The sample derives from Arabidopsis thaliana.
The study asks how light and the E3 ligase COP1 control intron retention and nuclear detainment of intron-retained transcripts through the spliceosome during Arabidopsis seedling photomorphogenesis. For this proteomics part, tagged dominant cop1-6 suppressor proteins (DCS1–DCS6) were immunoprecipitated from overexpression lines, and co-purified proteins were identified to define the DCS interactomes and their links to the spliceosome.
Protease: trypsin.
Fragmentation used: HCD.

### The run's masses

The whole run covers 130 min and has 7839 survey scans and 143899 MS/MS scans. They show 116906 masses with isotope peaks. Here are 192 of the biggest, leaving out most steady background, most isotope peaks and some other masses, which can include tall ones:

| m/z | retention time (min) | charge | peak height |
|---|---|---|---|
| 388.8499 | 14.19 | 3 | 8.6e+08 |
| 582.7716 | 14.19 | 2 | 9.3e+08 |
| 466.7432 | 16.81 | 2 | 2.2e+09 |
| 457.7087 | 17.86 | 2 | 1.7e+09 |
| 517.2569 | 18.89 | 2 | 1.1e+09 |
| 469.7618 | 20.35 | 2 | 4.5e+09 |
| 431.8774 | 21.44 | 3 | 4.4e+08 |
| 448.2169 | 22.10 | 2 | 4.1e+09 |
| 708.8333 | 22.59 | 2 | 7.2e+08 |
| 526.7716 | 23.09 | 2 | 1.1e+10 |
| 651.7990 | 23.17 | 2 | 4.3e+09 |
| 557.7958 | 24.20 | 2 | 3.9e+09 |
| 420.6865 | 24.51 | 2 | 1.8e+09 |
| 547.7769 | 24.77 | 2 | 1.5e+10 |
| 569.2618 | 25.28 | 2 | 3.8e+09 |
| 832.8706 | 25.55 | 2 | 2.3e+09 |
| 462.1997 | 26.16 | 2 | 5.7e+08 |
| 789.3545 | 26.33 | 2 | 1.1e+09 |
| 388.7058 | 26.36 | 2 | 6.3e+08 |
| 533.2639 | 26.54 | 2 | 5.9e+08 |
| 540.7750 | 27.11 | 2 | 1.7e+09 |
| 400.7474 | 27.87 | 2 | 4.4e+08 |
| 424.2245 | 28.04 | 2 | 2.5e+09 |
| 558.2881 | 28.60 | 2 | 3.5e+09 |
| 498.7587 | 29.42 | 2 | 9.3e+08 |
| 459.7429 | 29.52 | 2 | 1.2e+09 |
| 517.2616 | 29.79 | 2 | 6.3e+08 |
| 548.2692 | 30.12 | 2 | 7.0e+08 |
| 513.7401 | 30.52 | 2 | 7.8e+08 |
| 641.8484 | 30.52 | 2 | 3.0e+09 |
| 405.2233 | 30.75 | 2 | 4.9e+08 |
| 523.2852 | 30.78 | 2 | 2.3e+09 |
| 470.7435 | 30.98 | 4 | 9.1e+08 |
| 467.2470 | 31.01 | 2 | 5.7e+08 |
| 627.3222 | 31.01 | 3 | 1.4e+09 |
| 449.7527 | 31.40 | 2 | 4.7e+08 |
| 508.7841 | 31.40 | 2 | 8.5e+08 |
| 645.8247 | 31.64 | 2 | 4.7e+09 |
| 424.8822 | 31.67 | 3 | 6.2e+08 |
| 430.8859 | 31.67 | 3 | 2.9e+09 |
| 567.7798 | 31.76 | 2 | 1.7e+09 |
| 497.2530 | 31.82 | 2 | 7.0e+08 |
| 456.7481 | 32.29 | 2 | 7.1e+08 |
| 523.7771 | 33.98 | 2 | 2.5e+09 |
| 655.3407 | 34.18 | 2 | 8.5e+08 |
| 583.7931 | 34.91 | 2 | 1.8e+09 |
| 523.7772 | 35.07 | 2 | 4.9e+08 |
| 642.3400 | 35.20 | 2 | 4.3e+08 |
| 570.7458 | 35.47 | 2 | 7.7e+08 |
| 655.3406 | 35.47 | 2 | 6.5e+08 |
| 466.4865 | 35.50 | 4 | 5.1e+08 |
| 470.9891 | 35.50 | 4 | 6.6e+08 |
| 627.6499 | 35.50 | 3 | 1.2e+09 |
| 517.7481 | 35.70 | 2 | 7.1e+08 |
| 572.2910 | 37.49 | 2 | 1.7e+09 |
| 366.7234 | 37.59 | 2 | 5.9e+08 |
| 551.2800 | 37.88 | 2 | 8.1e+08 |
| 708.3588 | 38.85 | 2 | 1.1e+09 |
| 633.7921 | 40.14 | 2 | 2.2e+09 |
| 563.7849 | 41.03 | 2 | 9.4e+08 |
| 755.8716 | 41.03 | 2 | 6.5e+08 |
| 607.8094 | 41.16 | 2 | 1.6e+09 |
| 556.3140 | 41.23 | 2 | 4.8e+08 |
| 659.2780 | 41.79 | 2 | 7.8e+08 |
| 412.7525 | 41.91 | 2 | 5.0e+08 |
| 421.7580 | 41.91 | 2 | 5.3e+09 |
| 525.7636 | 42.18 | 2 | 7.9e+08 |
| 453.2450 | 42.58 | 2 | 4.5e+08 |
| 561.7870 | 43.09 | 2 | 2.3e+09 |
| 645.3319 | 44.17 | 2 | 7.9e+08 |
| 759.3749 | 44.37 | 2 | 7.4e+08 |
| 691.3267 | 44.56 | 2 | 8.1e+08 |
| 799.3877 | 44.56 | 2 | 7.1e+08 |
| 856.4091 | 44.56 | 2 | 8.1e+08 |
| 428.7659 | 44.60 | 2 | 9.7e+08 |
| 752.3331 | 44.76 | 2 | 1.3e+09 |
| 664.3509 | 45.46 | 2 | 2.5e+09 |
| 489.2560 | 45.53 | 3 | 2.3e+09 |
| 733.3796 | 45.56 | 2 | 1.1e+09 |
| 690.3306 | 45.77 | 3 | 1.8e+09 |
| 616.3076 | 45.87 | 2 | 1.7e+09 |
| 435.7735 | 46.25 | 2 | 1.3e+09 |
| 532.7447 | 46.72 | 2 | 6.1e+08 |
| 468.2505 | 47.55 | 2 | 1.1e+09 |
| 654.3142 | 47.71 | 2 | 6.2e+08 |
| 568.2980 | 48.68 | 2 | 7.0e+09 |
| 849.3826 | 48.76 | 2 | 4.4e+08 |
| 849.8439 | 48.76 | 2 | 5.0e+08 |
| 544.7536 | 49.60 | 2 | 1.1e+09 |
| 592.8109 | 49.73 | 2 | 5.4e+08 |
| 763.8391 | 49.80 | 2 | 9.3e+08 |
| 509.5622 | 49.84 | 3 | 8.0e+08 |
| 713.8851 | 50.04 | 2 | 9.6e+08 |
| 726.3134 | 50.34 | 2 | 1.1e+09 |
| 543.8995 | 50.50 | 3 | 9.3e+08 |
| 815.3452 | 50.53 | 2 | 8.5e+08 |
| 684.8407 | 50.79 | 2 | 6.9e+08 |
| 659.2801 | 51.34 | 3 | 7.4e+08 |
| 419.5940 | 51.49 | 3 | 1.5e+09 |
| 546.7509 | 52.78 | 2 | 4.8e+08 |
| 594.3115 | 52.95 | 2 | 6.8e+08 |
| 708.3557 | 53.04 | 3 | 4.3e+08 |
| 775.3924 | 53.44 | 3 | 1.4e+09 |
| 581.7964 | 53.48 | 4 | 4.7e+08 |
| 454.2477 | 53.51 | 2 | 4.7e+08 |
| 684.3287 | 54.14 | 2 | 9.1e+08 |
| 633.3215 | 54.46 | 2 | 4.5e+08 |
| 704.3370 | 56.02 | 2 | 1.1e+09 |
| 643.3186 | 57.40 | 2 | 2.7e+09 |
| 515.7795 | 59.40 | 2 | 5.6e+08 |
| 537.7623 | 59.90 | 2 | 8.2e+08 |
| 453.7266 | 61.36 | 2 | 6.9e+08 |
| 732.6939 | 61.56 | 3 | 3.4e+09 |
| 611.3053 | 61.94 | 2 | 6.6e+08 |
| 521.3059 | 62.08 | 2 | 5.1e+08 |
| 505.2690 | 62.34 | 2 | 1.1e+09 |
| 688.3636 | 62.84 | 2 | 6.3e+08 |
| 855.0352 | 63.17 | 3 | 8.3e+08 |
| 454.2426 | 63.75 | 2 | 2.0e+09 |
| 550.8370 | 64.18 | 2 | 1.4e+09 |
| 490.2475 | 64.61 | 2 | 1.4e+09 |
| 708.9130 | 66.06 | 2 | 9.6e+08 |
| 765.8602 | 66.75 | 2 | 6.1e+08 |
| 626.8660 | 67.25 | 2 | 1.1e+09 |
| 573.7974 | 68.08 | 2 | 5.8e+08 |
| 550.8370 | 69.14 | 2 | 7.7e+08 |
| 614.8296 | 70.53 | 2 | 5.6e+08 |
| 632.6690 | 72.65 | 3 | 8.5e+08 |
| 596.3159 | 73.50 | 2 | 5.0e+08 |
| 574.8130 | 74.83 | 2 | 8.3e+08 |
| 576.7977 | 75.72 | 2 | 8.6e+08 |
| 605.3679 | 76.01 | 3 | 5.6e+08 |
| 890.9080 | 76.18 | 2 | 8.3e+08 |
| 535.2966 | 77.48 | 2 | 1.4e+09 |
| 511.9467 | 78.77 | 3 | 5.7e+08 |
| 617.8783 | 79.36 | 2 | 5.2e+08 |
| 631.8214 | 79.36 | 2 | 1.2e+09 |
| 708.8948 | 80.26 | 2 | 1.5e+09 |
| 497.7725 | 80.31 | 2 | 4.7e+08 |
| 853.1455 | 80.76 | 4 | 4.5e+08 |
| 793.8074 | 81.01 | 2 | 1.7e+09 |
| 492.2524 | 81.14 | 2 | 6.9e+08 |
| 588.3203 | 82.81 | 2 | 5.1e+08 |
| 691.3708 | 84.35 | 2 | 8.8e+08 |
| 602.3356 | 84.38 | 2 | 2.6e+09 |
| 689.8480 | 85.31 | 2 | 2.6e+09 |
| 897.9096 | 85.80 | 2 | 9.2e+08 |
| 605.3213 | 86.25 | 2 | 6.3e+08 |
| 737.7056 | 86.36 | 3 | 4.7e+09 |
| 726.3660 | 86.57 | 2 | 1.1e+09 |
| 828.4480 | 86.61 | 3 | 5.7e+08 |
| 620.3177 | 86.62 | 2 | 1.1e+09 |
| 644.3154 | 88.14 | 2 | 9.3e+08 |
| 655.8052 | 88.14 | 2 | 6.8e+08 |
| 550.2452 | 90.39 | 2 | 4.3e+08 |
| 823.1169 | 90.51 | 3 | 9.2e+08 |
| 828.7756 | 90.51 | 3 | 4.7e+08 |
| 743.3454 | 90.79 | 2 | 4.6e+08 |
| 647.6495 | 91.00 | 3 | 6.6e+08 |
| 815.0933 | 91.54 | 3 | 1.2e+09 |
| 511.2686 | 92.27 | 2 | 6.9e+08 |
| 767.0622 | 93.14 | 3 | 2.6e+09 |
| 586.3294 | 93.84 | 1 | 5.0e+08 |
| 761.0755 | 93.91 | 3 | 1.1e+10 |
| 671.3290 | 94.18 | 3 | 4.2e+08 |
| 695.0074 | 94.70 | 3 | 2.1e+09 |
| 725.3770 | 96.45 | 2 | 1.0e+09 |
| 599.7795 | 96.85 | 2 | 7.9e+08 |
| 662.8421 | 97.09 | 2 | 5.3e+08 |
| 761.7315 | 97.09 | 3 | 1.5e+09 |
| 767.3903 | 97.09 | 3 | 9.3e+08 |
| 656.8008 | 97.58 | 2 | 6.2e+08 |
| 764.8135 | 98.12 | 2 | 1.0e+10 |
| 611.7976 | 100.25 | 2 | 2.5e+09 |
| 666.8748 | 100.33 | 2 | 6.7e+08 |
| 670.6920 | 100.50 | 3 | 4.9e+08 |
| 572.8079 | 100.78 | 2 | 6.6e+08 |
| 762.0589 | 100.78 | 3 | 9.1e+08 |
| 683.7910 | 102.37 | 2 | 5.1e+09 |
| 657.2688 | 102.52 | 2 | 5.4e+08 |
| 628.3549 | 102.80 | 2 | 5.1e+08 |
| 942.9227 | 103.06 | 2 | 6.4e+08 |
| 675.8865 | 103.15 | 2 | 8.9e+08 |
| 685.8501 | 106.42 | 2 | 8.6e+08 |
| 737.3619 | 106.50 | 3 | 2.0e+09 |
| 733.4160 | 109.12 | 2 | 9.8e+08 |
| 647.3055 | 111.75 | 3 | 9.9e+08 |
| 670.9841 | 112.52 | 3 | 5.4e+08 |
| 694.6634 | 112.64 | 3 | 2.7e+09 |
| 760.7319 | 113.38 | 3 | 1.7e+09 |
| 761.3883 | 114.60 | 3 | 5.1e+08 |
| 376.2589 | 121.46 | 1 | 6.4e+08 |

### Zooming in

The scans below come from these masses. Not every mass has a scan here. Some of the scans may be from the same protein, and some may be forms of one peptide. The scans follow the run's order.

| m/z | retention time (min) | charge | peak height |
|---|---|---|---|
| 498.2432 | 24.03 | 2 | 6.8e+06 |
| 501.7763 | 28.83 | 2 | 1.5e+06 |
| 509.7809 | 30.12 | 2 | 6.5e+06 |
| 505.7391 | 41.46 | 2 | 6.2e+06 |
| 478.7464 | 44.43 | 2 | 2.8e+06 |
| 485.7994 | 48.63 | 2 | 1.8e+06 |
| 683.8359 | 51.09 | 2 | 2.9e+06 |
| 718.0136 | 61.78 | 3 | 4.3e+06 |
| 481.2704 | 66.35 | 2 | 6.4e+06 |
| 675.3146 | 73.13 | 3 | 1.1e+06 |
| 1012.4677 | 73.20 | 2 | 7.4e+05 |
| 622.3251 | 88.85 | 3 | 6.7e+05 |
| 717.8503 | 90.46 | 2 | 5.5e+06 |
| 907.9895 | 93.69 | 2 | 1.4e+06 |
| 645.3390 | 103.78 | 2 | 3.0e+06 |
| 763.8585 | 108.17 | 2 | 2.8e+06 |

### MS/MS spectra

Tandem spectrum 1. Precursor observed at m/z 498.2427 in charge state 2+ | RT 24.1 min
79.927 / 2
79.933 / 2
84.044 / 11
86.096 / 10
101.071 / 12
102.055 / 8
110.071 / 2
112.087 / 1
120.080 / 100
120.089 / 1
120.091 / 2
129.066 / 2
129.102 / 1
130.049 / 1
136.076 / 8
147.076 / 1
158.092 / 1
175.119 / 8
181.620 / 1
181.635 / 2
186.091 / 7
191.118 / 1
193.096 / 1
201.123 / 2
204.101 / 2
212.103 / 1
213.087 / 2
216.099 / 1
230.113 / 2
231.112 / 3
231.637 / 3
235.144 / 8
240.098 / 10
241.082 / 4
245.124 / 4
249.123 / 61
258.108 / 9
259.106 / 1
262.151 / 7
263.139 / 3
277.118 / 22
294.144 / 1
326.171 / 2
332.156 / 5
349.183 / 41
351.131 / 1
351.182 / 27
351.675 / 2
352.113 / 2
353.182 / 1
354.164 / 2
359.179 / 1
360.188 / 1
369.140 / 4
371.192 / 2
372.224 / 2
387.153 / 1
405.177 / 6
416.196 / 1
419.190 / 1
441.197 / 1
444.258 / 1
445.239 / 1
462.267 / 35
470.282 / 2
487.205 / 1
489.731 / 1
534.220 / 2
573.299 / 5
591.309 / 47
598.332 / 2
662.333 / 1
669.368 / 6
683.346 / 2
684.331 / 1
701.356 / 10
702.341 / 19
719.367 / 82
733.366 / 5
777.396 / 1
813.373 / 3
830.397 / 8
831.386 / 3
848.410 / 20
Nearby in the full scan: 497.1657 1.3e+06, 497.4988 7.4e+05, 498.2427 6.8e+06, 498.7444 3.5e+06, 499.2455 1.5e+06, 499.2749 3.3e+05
Likeliest peptide: FEQEISSR, 0.99
Assignments: 120.080 (F immonium), 719.367 (y6), 249.123 (a2), 591.309 (y5), 349.183 (y3), 462.267 (y4), 351.182 (y6-H2O++), 277.118 (b2), 848.410 (y7), 702.341 (y6-NH3), 101.071 (Q immonium), 84.044 (E-H2O immonium), 701.356 (y6-H2O), 240.098 (int. EQ-H2O), 86.096 (L/I immonium), 258.108 (int. EQ), 830.397 (y7-H2O), 102.055 (E immonium), 175.119 (y1), 262.151 (y2), 405.177 (b3), 332.156 (y3-NH3), 573.299 (y5-H2O), 369.140 (int. EQE-H2O), 245.124 (y2-NH3), 231.637 (y4++), 831.386 (y7-NH3), 534.220 (b4), 371.192 (int. QEI), 230.113 (int. EQ-CO), 351.675 (y6-NH3++), 201.123 (int. IS), 445.239 (y4-NH3), 387.153 (int. EQE), 158.092 (y1-NH3), 416.196 (y7-NH3++), 360.188 (y6++), 444.258 (y4-H2O), 353.182 (int. QEI-H2O), 112.087 (R-NH3 immonium), 489.731 (precursor-NH3++), 259.106 (b2-H2O)

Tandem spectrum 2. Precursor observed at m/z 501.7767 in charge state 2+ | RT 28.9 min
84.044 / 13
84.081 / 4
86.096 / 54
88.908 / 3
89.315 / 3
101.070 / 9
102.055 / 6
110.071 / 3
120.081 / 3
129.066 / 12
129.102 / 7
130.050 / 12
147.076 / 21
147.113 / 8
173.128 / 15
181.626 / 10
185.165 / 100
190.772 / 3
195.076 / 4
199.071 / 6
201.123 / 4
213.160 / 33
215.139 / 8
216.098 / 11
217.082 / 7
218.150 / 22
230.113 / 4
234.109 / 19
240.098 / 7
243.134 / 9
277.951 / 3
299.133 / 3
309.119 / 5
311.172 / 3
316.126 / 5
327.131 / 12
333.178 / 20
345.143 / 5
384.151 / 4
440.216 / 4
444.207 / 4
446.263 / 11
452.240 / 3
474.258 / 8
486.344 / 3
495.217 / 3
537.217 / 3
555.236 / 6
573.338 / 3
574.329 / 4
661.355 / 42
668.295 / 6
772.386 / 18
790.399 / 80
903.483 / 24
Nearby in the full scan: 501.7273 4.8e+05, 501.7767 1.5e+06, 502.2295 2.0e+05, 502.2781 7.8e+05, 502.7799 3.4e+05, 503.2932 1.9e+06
Likeliest peptide: VLESQIDAK, 0.99
Assignments: 185.165 (a2), 790.399 (y7), 86.096 (L/I immonium), 661.355 (y6), 213.160 (b2), 903.483 (y8), 218.150 (y2), 333.178 (y3), 772.386 (y7-H2O), 84.044 (E-H2O immonium), 327.131 (int. ESQ-H2O), 446.263 (y4), 216.098 (int. SQ), 101.070 (Q immonium), 243.134 (int. LE), 215.139 (int. LE-CO), 147.113 (y1), 217.082 (int. ES), 129.102 (y1-H2O), 102.055 (E immonium), 199.071 (int. ES-H2O), 345.143 (int. ESQ), 444.207 (int. SQID), 201.123 (y2-NH3), 574.329 (y5), 84.081 (K-NH3 immonium), 452.240 (y8++)

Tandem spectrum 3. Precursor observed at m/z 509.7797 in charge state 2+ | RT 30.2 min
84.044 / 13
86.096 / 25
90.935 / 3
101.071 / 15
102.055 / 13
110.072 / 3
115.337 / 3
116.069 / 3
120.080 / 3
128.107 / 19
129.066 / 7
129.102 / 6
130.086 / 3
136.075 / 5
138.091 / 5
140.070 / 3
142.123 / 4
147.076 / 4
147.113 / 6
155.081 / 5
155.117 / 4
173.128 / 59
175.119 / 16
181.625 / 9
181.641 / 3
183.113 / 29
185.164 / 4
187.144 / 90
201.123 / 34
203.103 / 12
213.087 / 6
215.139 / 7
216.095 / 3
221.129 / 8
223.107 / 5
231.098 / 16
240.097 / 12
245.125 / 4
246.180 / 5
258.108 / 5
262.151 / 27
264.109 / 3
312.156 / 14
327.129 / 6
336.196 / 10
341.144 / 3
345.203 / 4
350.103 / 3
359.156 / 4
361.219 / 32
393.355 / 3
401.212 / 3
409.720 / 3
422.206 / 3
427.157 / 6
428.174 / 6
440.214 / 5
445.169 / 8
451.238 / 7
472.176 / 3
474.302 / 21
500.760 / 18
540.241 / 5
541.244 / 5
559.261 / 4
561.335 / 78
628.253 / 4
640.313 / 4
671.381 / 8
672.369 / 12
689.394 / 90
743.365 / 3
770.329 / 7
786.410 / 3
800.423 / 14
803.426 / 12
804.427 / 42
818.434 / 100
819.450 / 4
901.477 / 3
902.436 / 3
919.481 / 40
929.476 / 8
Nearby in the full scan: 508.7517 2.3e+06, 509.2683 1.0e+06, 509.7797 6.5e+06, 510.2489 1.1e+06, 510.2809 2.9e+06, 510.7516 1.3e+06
Likeliest peptide: VTEQSLVSR, 0.99
Assignments: 818.434 (y7), 689.394 (y6), 561.335 (y5), 173.128 (a2), 919.481 (y8), 201.123 (b2), 361.219 (y3), 183.113 (b2-H2O), 262.151 (y2), 86.096 (L/I immonium), 474.302 (y4), 175.119 (y1), 231.098 (int. TE), 101.071 (Q immonium), 312.156 (b3-H2O), 800.423 (y7-H2O), 84.044 (E-H2O immonium), 102.055 (E immonium), 672.369 (y6-NH3), 240.097 (int. EQ-H2O), 203.103 (int. TE-CO), 336.196 (y6-H2O++), 671.381 (y6-H2O), 451.238 (y8-H2O++), 213.087 (int. TE-H2O), 258.108 (int. EQ), 440.214 (b4-H2O), 245.125 (y2-NH3), 345.203 (y6++), 359.156 (int. TEQ), 901.477 (y8-H2O), 409.720 (y7++), 401.212 (y7-NH3++), 341.144 (int. TEQ-H2O)

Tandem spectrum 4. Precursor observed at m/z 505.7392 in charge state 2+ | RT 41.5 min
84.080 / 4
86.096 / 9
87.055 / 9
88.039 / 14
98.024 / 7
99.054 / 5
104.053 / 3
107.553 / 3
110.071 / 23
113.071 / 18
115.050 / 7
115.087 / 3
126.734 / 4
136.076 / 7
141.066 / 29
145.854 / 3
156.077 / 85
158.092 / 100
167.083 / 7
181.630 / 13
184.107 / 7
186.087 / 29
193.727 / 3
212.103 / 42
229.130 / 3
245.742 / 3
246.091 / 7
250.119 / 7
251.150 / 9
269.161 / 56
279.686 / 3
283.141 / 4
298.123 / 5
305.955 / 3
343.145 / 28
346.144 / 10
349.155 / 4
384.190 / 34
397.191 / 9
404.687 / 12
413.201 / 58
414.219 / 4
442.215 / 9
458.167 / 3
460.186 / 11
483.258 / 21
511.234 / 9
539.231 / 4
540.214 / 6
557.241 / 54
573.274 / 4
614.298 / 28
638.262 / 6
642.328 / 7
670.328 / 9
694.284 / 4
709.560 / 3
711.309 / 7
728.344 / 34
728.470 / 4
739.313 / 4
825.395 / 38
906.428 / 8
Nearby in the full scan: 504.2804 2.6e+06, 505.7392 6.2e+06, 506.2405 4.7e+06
Likeliest peptide: NAPNMVDIH, 0.99
Assignments: 158.092 (a2), 156.077 (y1), 413.201 (y7++), 269.161 (y2), 557.241 (int. PNMVD), 212.103 (int. PN), 825.395 (y7), 728.344 (y6), 384.190 (y3), 186.087 (b2), 343.145 (int. PNM), 614.298 (y5), 110.071 (H immonium), 483.258 (y4), 88.039 (D immonium), 404.687 (y7-NH3++), 460.186 (int. NMVD), 346.144 (int. MVD), 670.328 (int. PNMVDI), 87.055 (a1), 86.096 (L/I immonium), 251.150 (y2-H2O), 442.215 (int. PNMV), 246.091 (int. NM), 711.309 (y6-NH3), 184.107 (int. PN-CO), 283.141 (b3), 104.053 (M immonium)

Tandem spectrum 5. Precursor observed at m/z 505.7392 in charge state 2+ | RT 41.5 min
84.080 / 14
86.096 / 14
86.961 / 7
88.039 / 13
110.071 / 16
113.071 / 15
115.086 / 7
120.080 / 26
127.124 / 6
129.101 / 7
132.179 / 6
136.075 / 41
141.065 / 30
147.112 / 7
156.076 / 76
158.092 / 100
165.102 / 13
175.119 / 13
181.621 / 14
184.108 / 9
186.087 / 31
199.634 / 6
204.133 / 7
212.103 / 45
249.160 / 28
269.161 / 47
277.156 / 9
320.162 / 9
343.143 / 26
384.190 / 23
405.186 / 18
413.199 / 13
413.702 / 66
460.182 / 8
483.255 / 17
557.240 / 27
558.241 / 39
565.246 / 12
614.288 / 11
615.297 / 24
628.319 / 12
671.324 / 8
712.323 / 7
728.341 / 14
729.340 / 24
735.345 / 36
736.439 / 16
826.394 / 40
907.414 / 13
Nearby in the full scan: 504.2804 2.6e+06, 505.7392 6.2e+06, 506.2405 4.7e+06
Same precursor as scan 4 and at about the same time. Shared peaks include scan 4's b2, y1, y2, y3, y4, y6 and y7++.
Likeliest peptide: NAPNMVDIH, 0.99
Assignments: 158.092 (a2), 156.076 (y1), 269.161 (y2), 186.087 (b2), 557.240 (int. PNMVD), 343.143 (int. PNM), 384.190 (y3), 483.255 (y4), 110.071 (H immonium), 86.096 (L/I immonium), 728.341 (y6), 88.039 (D immonium), 413.199 (y7++)

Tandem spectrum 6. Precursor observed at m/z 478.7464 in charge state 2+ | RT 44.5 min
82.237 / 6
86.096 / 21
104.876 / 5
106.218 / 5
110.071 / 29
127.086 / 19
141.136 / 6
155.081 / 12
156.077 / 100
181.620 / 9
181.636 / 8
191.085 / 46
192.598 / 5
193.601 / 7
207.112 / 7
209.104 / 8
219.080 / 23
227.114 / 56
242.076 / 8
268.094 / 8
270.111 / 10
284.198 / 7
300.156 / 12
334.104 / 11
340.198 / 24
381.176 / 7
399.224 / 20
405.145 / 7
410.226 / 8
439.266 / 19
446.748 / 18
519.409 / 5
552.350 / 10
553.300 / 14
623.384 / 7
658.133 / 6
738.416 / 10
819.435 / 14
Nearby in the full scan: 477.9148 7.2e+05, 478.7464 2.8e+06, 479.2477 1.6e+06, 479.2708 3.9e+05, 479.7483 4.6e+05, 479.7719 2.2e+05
Likeliest peptide: M[Oxidation]ADALVIAH, 0.99
Assignments: 156.077 (y1), 227.114 (y2), 191.085 (a2), 110.071 (H immonium), 340.198 (y3), 219.080 (b2), 86.096 (L/I immonium), 399.224 (int. DALV), 439.266 (y4), 446.748 (precursor-CH4SO++), 553.300 (b6-CH4SO), 300.156 (int. DAL), 155.081 (b2-CH4SO), 334.104 (b3), 552.350 (y5), 270.111 (b3-CH4SO), 738.416 (y7), 209.104 (y2-H2O), 623.384 (y6), 405.145 (b4), 284.198 (int. ALV)

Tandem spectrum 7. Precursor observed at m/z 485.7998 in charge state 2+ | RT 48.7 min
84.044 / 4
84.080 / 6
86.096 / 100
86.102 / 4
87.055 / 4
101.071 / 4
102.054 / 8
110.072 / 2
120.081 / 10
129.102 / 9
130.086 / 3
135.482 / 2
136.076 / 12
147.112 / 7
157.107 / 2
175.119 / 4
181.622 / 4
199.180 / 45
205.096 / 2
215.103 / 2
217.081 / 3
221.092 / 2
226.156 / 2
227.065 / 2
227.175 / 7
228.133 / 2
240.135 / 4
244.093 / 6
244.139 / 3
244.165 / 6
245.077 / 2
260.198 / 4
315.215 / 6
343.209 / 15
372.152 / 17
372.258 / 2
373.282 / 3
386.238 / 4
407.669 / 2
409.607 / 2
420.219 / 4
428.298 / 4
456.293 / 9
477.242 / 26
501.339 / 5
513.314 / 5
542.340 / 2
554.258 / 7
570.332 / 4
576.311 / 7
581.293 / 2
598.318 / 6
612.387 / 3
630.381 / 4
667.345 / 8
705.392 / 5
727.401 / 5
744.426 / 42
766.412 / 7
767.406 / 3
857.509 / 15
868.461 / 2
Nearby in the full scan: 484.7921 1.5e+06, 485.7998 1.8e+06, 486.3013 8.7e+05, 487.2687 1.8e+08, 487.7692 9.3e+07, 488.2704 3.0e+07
Likeliest peptide: IINEQLIK, 0.99
Assignments: 86.096 (L/I immonium), 199.180 (a2), 744.426 (y6), 372.152 (int. NEQ), 857.509 (y7), 129.102 (y1-H2O), 102.054 (E immonium), 147.112 (y1), 227.175 (b2), 598.318 (b5), 244.093 (int. NE), 84.080 (K-NH3 immonium), 727.401 (y6-NH3), 501.339 (y4), 630.381 (y5), 84.044 (E-H2O immonium), 87.055 (N immonium), 260.198 (y2), 101.071 (Q immonium), 130.086 (y1-NH3), 373.282 (y3), 228.133 (int. IN), 581.293 (b5-NH3)

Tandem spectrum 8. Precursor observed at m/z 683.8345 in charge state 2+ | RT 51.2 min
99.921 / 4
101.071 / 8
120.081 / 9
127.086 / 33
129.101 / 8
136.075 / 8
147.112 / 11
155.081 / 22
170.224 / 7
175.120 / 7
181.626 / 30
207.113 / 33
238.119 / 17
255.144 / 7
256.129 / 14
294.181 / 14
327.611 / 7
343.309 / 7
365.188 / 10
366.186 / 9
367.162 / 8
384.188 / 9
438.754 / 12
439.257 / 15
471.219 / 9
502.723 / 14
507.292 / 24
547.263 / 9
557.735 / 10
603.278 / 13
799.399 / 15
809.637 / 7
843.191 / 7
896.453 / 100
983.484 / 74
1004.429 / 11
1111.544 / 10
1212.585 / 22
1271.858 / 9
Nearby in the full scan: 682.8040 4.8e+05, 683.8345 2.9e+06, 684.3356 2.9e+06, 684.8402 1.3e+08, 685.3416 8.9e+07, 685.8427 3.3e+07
Likeliest peptide: GPTQSPYEGGVFK, 0.99
Assignments: 896.453 (y8), 983.484 (y9), 127.086 (a2), 507.292 (y5), 155.081 (b2), 1212.585 (y11), 238.119 (b3-H2O), 799.399 (y7), 294.181 (y2), 256.129 (b3), 603.278 (int. PYEGGV), 147.112 (y1), 1111.544 (y10), 471.219 (b5), 384.188 (b4), 547.263 (y10-H2O++), 120.081 (F immonium), 129.101 (y1-H2O), 367.162 (b4-NH3), 101.071 (Q immonium), 136.075 (Y immonium)

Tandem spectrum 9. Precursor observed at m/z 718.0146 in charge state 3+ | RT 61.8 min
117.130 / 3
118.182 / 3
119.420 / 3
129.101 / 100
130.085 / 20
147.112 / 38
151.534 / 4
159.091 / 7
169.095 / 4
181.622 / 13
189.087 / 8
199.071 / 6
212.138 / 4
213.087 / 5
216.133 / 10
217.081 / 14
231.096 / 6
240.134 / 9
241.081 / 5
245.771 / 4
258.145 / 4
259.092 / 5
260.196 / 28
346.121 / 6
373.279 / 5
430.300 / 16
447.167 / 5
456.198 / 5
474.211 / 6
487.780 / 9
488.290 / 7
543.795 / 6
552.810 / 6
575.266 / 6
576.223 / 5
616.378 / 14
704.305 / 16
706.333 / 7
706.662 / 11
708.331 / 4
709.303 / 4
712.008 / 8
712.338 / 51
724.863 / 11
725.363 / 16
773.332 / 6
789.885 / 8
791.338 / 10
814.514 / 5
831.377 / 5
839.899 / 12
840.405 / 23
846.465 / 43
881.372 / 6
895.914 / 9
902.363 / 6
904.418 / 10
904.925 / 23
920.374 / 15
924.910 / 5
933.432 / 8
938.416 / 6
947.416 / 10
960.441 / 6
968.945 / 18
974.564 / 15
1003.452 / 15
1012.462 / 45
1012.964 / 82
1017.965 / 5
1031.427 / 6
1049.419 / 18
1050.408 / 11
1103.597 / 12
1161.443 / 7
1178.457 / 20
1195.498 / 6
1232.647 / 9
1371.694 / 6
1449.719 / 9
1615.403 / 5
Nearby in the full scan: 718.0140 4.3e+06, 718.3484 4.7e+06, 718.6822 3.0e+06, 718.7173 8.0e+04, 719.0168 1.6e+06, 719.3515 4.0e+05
Likeliest peptide: KSEETESEEEKETWGLLK, 0.99
Assignments: 129.101 (y1-H2O), 1012.964 (y17++ isotope), 712.338 (precursor-NH3+++), 1012.462 (y17++), 846.465 (y7), 147.112 (y1), 260.196 (y2), 840.405 (y14++ isotope), 130.085 (y1-NH3), 1178.457 (b10), 1049.419 (b9), 968.945 (y16++), 704.305 (b6), 725.363 (y12++ isotope), 430.300 (y4), 974.564 (y8), 1003.452 (b17++), 920.374 (b8), 217.081 (int. SE), 616.378 (y5), 1103.597 (y9), 839.899 (y14++), 724.863 (y12++), 904.418 (y15++), 791.338 (b7), 216.133 (b2), 240.134 (int. EK-H2O), 1232.647 (y10), 487.780 (y8++), 895.914 (y15-NH3++), 189.087 (int. SE-CO), 712.008 (precursor-H2O+++), 159.091 (W immonium), 1161.443 (b10-NH3), 346.121 (int. SEE), 902.363 (b8-H2O), 199.071 (int. SE-H2O), 773.332 (b7-H2O), 881.372 (b15-H2O++), 231.096 (int. ET), 1031.427 (b9-H2O), 543.795 (y9-NH3++), 474.211 (b4), 938.416 (b16-NH3++), 575.266 (b5), 960.441 (y16-NH3++), 241.081 (int. EE-H2O), 259.092 (int. EE), 213.087 (int. ET-H2O), 447.167 (int. SEET), 831.377 (y14-NH3++), 456.198 (b4-H2O), 373.279 (y3), 709.303 (b12-H2O++), 258.145 (int. EK)

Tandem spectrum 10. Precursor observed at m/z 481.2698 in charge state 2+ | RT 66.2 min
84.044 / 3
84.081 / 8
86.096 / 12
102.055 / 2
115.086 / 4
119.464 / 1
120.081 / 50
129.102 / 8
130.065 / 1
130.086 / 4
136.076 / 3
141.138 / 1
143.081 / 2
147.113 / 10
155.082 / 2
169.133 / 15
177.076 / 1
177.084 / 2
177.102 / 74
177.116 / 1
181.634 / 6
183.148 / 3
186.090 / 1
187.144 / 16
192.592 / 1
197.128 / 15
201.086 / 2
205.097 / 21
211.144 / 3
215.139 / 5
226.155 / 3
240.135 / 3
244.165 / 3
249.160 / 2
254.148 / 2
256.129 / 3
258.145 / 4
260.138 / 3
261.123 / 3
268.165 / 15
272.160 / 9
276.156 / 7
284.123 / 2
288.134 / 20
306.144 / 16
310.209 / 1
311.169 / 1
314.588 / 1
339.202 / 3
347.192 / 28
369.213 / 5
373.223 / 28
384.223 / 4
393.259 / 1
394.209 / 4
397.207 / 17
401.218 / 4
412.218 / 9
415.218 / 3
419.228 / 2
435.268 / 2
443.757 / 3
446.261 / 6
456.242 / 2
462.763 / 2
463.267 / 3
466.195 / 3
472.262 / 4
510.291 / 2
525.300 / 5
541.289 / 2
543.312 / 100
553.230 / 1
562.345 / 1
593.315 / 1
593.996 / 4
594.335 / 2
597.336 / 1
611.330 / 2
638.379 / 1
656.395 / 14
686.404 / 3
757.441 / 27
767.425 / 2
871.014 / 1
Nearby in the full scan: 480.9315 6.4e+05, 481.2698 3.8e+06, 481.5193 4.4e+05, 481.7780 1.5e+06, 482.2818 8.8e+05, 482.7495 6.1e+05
Likeliest peptide: GFTLPVAEK, 0.99
Assignments: 543.312 (y5), 177.102 (a2), 120.081 (F immonium), 347.192 (y3), 757.441 (y7), 205.097 (b2), 288.134 (b3-H2O), 397.207 (int. PVAE), 187.144 (int. TL-CO), 306.144 (b3), 197.128 (int. PV), 169.133 (int. PV-CO), 268.165 (int. PVA), 656.395 (y6), 86.096 (L/I immonium), 147.113 (y1), 272.160 (y5++), 129.102 (y1-H2O), 84.081 (K-NH3 immonium), 276.156 (y2), 446.261 (y4), 215.139 (int. TL), 525.300 (y5-H2O), 472.262 (precursor-H2O++), 401.218 (b4-H2O), 130.086 (y1-NH3), 258.145 (y2-H2O), 183.148 (int. LP-CO), 211.144 (int. LP), 443.757 (y8-H2O++), 84.044 (E-H2O immonium), 419.228 (b4), 102.055 (E immonium), 201.086 (int. AE), 310.209 (int. LPV), 597.336 (b6-H2O)

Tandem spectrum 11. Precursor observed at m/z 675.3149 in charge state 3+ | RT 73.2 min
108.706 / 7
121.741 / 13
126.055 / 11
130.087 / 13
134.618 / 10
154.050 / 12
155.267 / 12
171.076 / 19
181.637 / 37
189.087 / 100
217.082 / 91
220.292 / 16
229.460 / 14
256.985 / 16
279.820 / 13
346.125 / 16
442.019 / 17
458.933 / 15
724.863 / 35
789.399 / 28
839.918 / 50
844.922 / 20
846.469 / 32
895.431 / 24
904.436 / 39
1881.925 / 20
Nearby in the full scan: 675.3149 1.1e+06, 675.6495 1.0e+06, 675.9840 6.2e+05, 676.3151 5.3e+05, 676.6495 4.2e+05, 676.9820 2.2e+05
Against scan 9, this peptide measures about 128.10 Da lighter. Recurring here: that scan's y7, y12++, y14++ and y15++.
Likeliest peptide: SEETESEEEKETWGLLK, 0.90
Assignments: 189.087 (a2), 217.082 (b2), 839.918 (y14++), 904.436 (y15++), 724.863 (y12++), 846.469 (y7), 789.399 (y13++), 895.431 (y15-H2O++), 346.125 (b3), 130.087 (y1-NH3)

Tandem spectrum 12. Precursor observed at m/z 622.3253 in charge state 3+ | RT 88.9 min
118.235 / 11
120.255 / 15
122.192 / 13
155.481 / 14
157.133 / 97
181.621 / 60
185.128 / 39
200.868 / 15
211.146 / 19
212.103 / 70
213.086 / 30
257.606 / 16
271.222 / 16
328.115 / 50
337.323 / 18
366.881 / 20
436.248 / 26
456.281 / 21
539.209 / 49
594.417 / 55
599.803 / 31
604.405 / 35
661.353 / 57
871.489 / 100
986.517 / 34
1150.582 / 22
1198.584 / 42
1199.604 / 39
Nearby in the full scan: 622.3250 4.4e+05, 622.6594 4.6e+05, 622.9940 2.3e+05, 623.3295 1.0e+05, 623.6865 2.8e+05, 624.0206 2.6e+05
Likeliest peptide: ALLSAPNPDDPLSENIAK, 0.90
Assignments: 871.489 (y8), 157.133 (a2), 212.103 (int. PN), 661.353 (y6), 328.115 (int. PDD), 539.209 (int. PNPDD), 1198.584 (y11), 185.128 (b2), 986.517 (y9), 599.803 (y11++), 213.086 (int. PD), 436.248 (y8++), 456.281 (b5), 211.146 (int. PL)

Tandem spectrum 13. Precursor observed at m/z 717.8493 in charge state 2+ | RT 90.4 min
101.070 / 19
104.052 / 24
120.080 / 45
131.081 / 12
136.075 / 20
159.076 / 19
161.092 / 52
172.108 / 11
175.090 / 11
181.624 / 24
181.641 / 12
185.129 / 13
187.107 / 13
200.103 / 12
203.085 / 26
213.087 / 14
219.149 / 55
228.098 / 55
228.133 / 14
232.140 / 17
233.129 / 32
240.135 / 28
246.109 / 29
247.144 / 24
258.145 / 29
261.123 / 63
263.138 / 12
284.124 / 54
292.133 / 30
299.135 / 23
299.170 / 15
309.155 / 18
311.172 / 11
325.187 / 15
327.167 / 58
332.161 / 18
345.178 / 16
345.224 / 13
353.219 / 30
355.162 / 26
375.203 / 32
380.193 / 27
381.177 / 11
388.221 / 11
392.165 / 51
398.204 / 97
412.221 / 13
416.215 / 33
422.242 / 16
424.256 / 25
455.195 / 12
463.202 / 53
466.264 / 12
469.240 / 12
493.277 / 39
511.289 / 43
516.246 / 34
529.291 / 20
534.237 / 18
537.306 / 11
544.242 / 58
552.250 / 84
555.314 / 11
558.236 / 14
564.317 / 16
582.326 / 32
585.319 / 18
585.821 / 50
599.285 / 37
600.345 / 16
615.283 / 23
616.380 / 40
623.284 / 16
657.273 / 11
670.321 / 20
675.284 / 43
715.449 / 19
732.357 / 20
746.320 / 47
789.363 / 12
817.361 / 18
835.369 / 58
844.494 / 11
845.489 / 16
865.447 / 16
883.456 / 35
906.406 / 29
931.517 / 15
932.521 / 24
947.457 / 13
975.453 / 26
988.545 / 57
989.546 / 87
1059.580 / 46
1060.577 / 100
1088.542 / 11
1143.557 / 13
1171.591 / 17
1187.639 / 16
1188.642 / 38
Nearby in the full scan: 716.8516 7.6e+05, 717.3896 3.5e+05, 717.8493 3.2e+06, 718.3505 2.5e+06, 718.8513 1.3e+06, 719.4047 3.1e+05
Likeliest peptide: SASVALAPDAPYMAA, 0.99
Assignments: 398.204 (b5-H2O), 552.250 (y5), 835.369 (y8), 544.242 (int. PDAPY), 327.167 (b4-H2O), 228.098 (b3-H2O), 284.124 (int. APD), 463.202 (int. APYM), 161.092 (y2), 392.165 (int. PYM), 511.289 (b6-H2O), 675.284 (int. PDAPYM), 883.456 (b10), 416.215 (b5), 582.326 (b7-H2O), 353.219 (int. ALAP), 292.133 (y3), 258.145 (int. ASV), 906.406 (y9), 246.109 (b3), 240.135 (int. ASV-H2O), 355.162 (int. APDA), 104.052 (M immonium), 529.291 (b6), 136.075 (Y immonium), 159.076 (b2), 332.161 (int. APY), 817.361 (y8-H2O), 1171.591 (y12-H2O), 345.178 (b4), 623.284 (y6), 865.447 (b10-H2O), 600.345 (b7), 1143.557 (b12), 455.195 (y4), 131.081 (a2), 381.177 (int. PDAP), 388.221 (a5)

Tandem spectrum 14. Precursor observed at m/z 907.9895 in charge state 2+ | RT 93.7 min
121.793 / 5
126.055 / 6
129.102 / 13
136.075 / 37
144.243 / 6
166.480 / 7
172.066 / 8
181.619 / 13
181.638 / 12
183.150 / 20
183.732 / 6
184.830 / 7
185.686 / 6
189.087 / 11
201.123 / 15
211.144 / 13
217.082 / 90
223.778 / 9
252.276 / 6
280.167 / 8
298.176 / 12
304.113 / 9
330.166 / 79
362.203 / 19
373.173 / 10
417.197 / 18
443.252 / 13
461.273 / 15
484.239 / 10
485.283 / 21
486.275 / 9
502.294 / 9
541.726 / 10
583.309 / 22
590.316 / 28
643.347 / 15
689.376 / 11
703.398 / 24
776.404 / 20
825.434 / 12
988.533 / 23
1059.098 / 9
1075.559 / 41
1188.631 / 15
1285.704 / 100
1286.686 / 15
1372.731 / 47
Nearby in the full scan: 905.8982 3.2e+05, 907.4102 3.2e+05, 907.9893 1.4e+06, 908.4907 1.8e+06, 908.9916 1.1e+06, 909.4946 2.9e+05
Likeliest peptide: SEILSPISGEVIEVNTK, 0.99
Assignments: 1285.704 (y12), 217.082 (b2), 330.166 (b3), 1372.731 (y13), 1075.559 (y10), 590.316 (y5), 703.398 (y6), 988.533 (y9), 583.309 (int. PISGEV), 183.150 (int. PI-CO), 362.203 (y3), 461.273 (y4), 643.347 (y12++), 1188.631 (y11), 201.123 (int. LS), 211.144 (int. PI), 443.252 (b4), 129.102 (y1-H2O), 298.176 (int. LSP), 189.087 (a2), 484.239 (int. PISGE), 373.173 (int. SGEV), 280.167 (int. LSP-H2O)

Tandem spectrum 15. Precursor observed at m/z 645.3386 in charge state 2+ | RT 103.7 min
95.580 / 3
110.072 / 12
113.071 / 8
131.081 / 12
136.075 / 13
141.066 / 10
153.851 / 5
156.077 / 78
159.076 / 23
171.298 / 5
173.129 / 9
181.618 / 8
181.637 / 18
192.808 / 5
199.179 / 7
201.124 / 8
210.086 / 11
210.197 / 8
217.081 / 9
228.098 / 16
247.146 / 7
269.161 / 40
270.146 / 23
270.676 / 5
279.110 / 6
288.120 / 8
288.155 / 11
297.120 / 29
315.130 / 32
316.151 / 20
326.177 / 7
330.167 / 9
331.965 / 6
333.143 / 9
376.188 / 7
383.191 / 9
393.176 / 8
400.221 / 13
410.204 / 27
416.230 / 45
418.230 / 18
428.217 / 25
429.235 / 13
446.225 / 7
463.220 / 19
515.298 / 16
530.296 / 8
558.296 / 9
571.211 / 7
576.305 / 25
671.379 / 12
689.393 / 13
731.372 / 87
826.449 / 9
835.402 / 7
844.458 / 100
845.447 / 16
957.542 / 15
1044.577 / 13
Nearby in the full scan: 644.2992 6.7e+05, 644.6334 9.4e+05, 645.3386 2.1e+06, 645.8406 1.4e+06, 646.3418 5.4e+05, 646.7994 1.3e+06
Likeliest peptide: GTSSILSEVFLH, 0.99
Assignments: 844.458 (y7), 731.372 (y6), 156.077 (y1), 416.230 (y3), 269.161 (y2), 315.130 (b4-H2O), 428.217 (b5-H2O), 159.076 (b2), 270.146 (int. SSI-H2O), 316.151 (int. SEV), 463.220 (int. SEVF), 418.230 (a5), 228.098 (b3-H2O), 515.298 (y4), 957.542 (y8), 429.235 (int. LSEV), 1044.577 (y9), 131.081 (a2), 110.072 (H immonium), 288.155 (int. SSI), 141.066 (b2-H2O), 217.081 (int. SE), 826.449 (y7-H2O), 173.129 (int. SI-CO), 333.143 (b4), 330.167 (int. LSE), 201.124 (int. SI), 247.146 (int. VF), 446.225 (b5), 376.188 (int. EVF)

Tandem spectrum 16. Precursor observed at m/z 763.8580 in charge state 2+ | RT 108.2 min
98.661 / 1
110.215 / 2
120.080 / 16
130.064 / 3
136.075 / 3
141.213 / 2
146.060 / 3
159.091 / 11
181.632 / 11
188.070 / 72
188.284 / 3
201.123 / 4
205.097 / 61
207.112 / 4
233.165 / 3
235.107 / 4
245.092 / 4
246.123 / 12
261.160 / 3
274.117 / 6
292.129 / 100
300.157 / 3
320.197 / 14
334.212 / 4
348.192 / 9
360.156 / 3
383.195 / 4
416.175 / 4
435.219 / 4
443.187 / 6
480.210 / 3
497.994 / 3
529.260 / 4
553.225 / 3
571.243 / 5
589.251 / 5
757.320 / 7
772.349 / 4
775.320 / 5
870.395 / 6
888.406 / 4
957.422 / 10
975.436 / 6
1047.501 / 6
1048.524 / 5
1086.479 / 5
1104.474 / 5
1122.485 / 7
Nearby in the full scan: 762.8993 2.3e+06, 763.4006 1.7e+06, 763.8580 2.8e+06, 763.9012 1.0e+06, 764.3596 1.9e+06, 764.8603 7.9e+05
Likeliest peptide: GSGSATQGEISFISW, 0.99
Assignments: 292.129 (y2), 205.097 (y1), 120.080 (F immonium), 159.091 (W immonium), 957.422 (b11-H2O), 348.192 (int. ISF), 975.436 (b11), 870.395 (b10-H2O), 443.187 (b6-H2O), 274.117 (y2-H2O), 589.251 (b7), 571.243 (b7-H2O), 775.320 (b9), 235.107 (int. SF), 435.219 (int. SFIS), 888.406 (b10), 416.175 (int. TQGE), 207.112 (int. SF-CO), 201.123 (int. IS), 233.165 (int. FI-CO), 261.160 (int. FI), 300.157 (int. GEI)

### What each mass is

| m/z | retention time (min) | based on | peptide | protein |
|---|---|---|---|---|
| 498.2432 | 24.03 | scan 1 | FEQEISSR | Sucrase/ferredoxin-like family protein (F4IWK4) |
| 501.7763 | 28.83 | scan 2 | VLESQIDAK | COG3 |
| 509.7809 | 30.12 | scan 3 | VTEQSLVSR | SEC31B |
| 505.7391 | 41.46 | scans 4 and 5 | NAPNMVDIH | hypothetical protein (A0A7G2F3F2) |
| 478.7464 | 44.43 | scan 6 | M[Oxidation]ADALVIAH | SEC31B (or a close relative) |
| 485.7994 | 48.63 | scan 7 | IINEQLIK | MTHFR2 |
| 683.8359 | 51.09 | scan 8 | GPTQSPYEGGVFK | UBC36 (or a close relative) |
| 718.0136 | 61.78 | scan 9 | KSEETESEEEKETWGLLK | SEC31B |
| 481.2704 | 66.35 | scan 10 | GFTLPVAEK | SEC31B |
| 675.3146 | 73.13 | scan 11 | SEETESEEEKETWGLLK | SEC31B |
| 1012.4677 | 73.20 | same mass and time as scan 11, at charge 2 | SEETESEEEKETWGLLK | SEC31B |
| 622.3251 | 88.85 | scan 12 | ALLSAPNPDDPLSENIAK | UBC36 (or a close relative) |
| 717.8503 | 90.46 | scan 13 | SASVALAPDAPYMAA | SEC31B |
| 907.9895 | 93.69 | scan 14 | SEILSPISGEVIEVNTK | GDH3 |
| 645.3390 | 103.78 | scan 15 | GTSSILSEVFLH | SEC31B |
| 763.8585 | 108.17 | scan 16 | GSGSATQGEISFISW | SEC31B |

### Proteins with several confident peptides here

- Scans 3, 6, 9, 10, 11, 13, 15 and 16: 8 peptides of Protein transport protein SEC31 homolog B (SEC31B, Q8L611). These scans cover residues 10-24, 166-180, 385-396, 399-407, 430-447, 465-473 and 590-598 of its 1104 residues. 1 of the peptides could also come from a close relative.
- Scans 8 and 12: 2 peptides of Ubiquitin-conjugating enzyme E2 36 (UBC36, Q9FZ48). These scans cover residues 43-55 and 112-129 of its 153 residues. Each could also come from a close relative.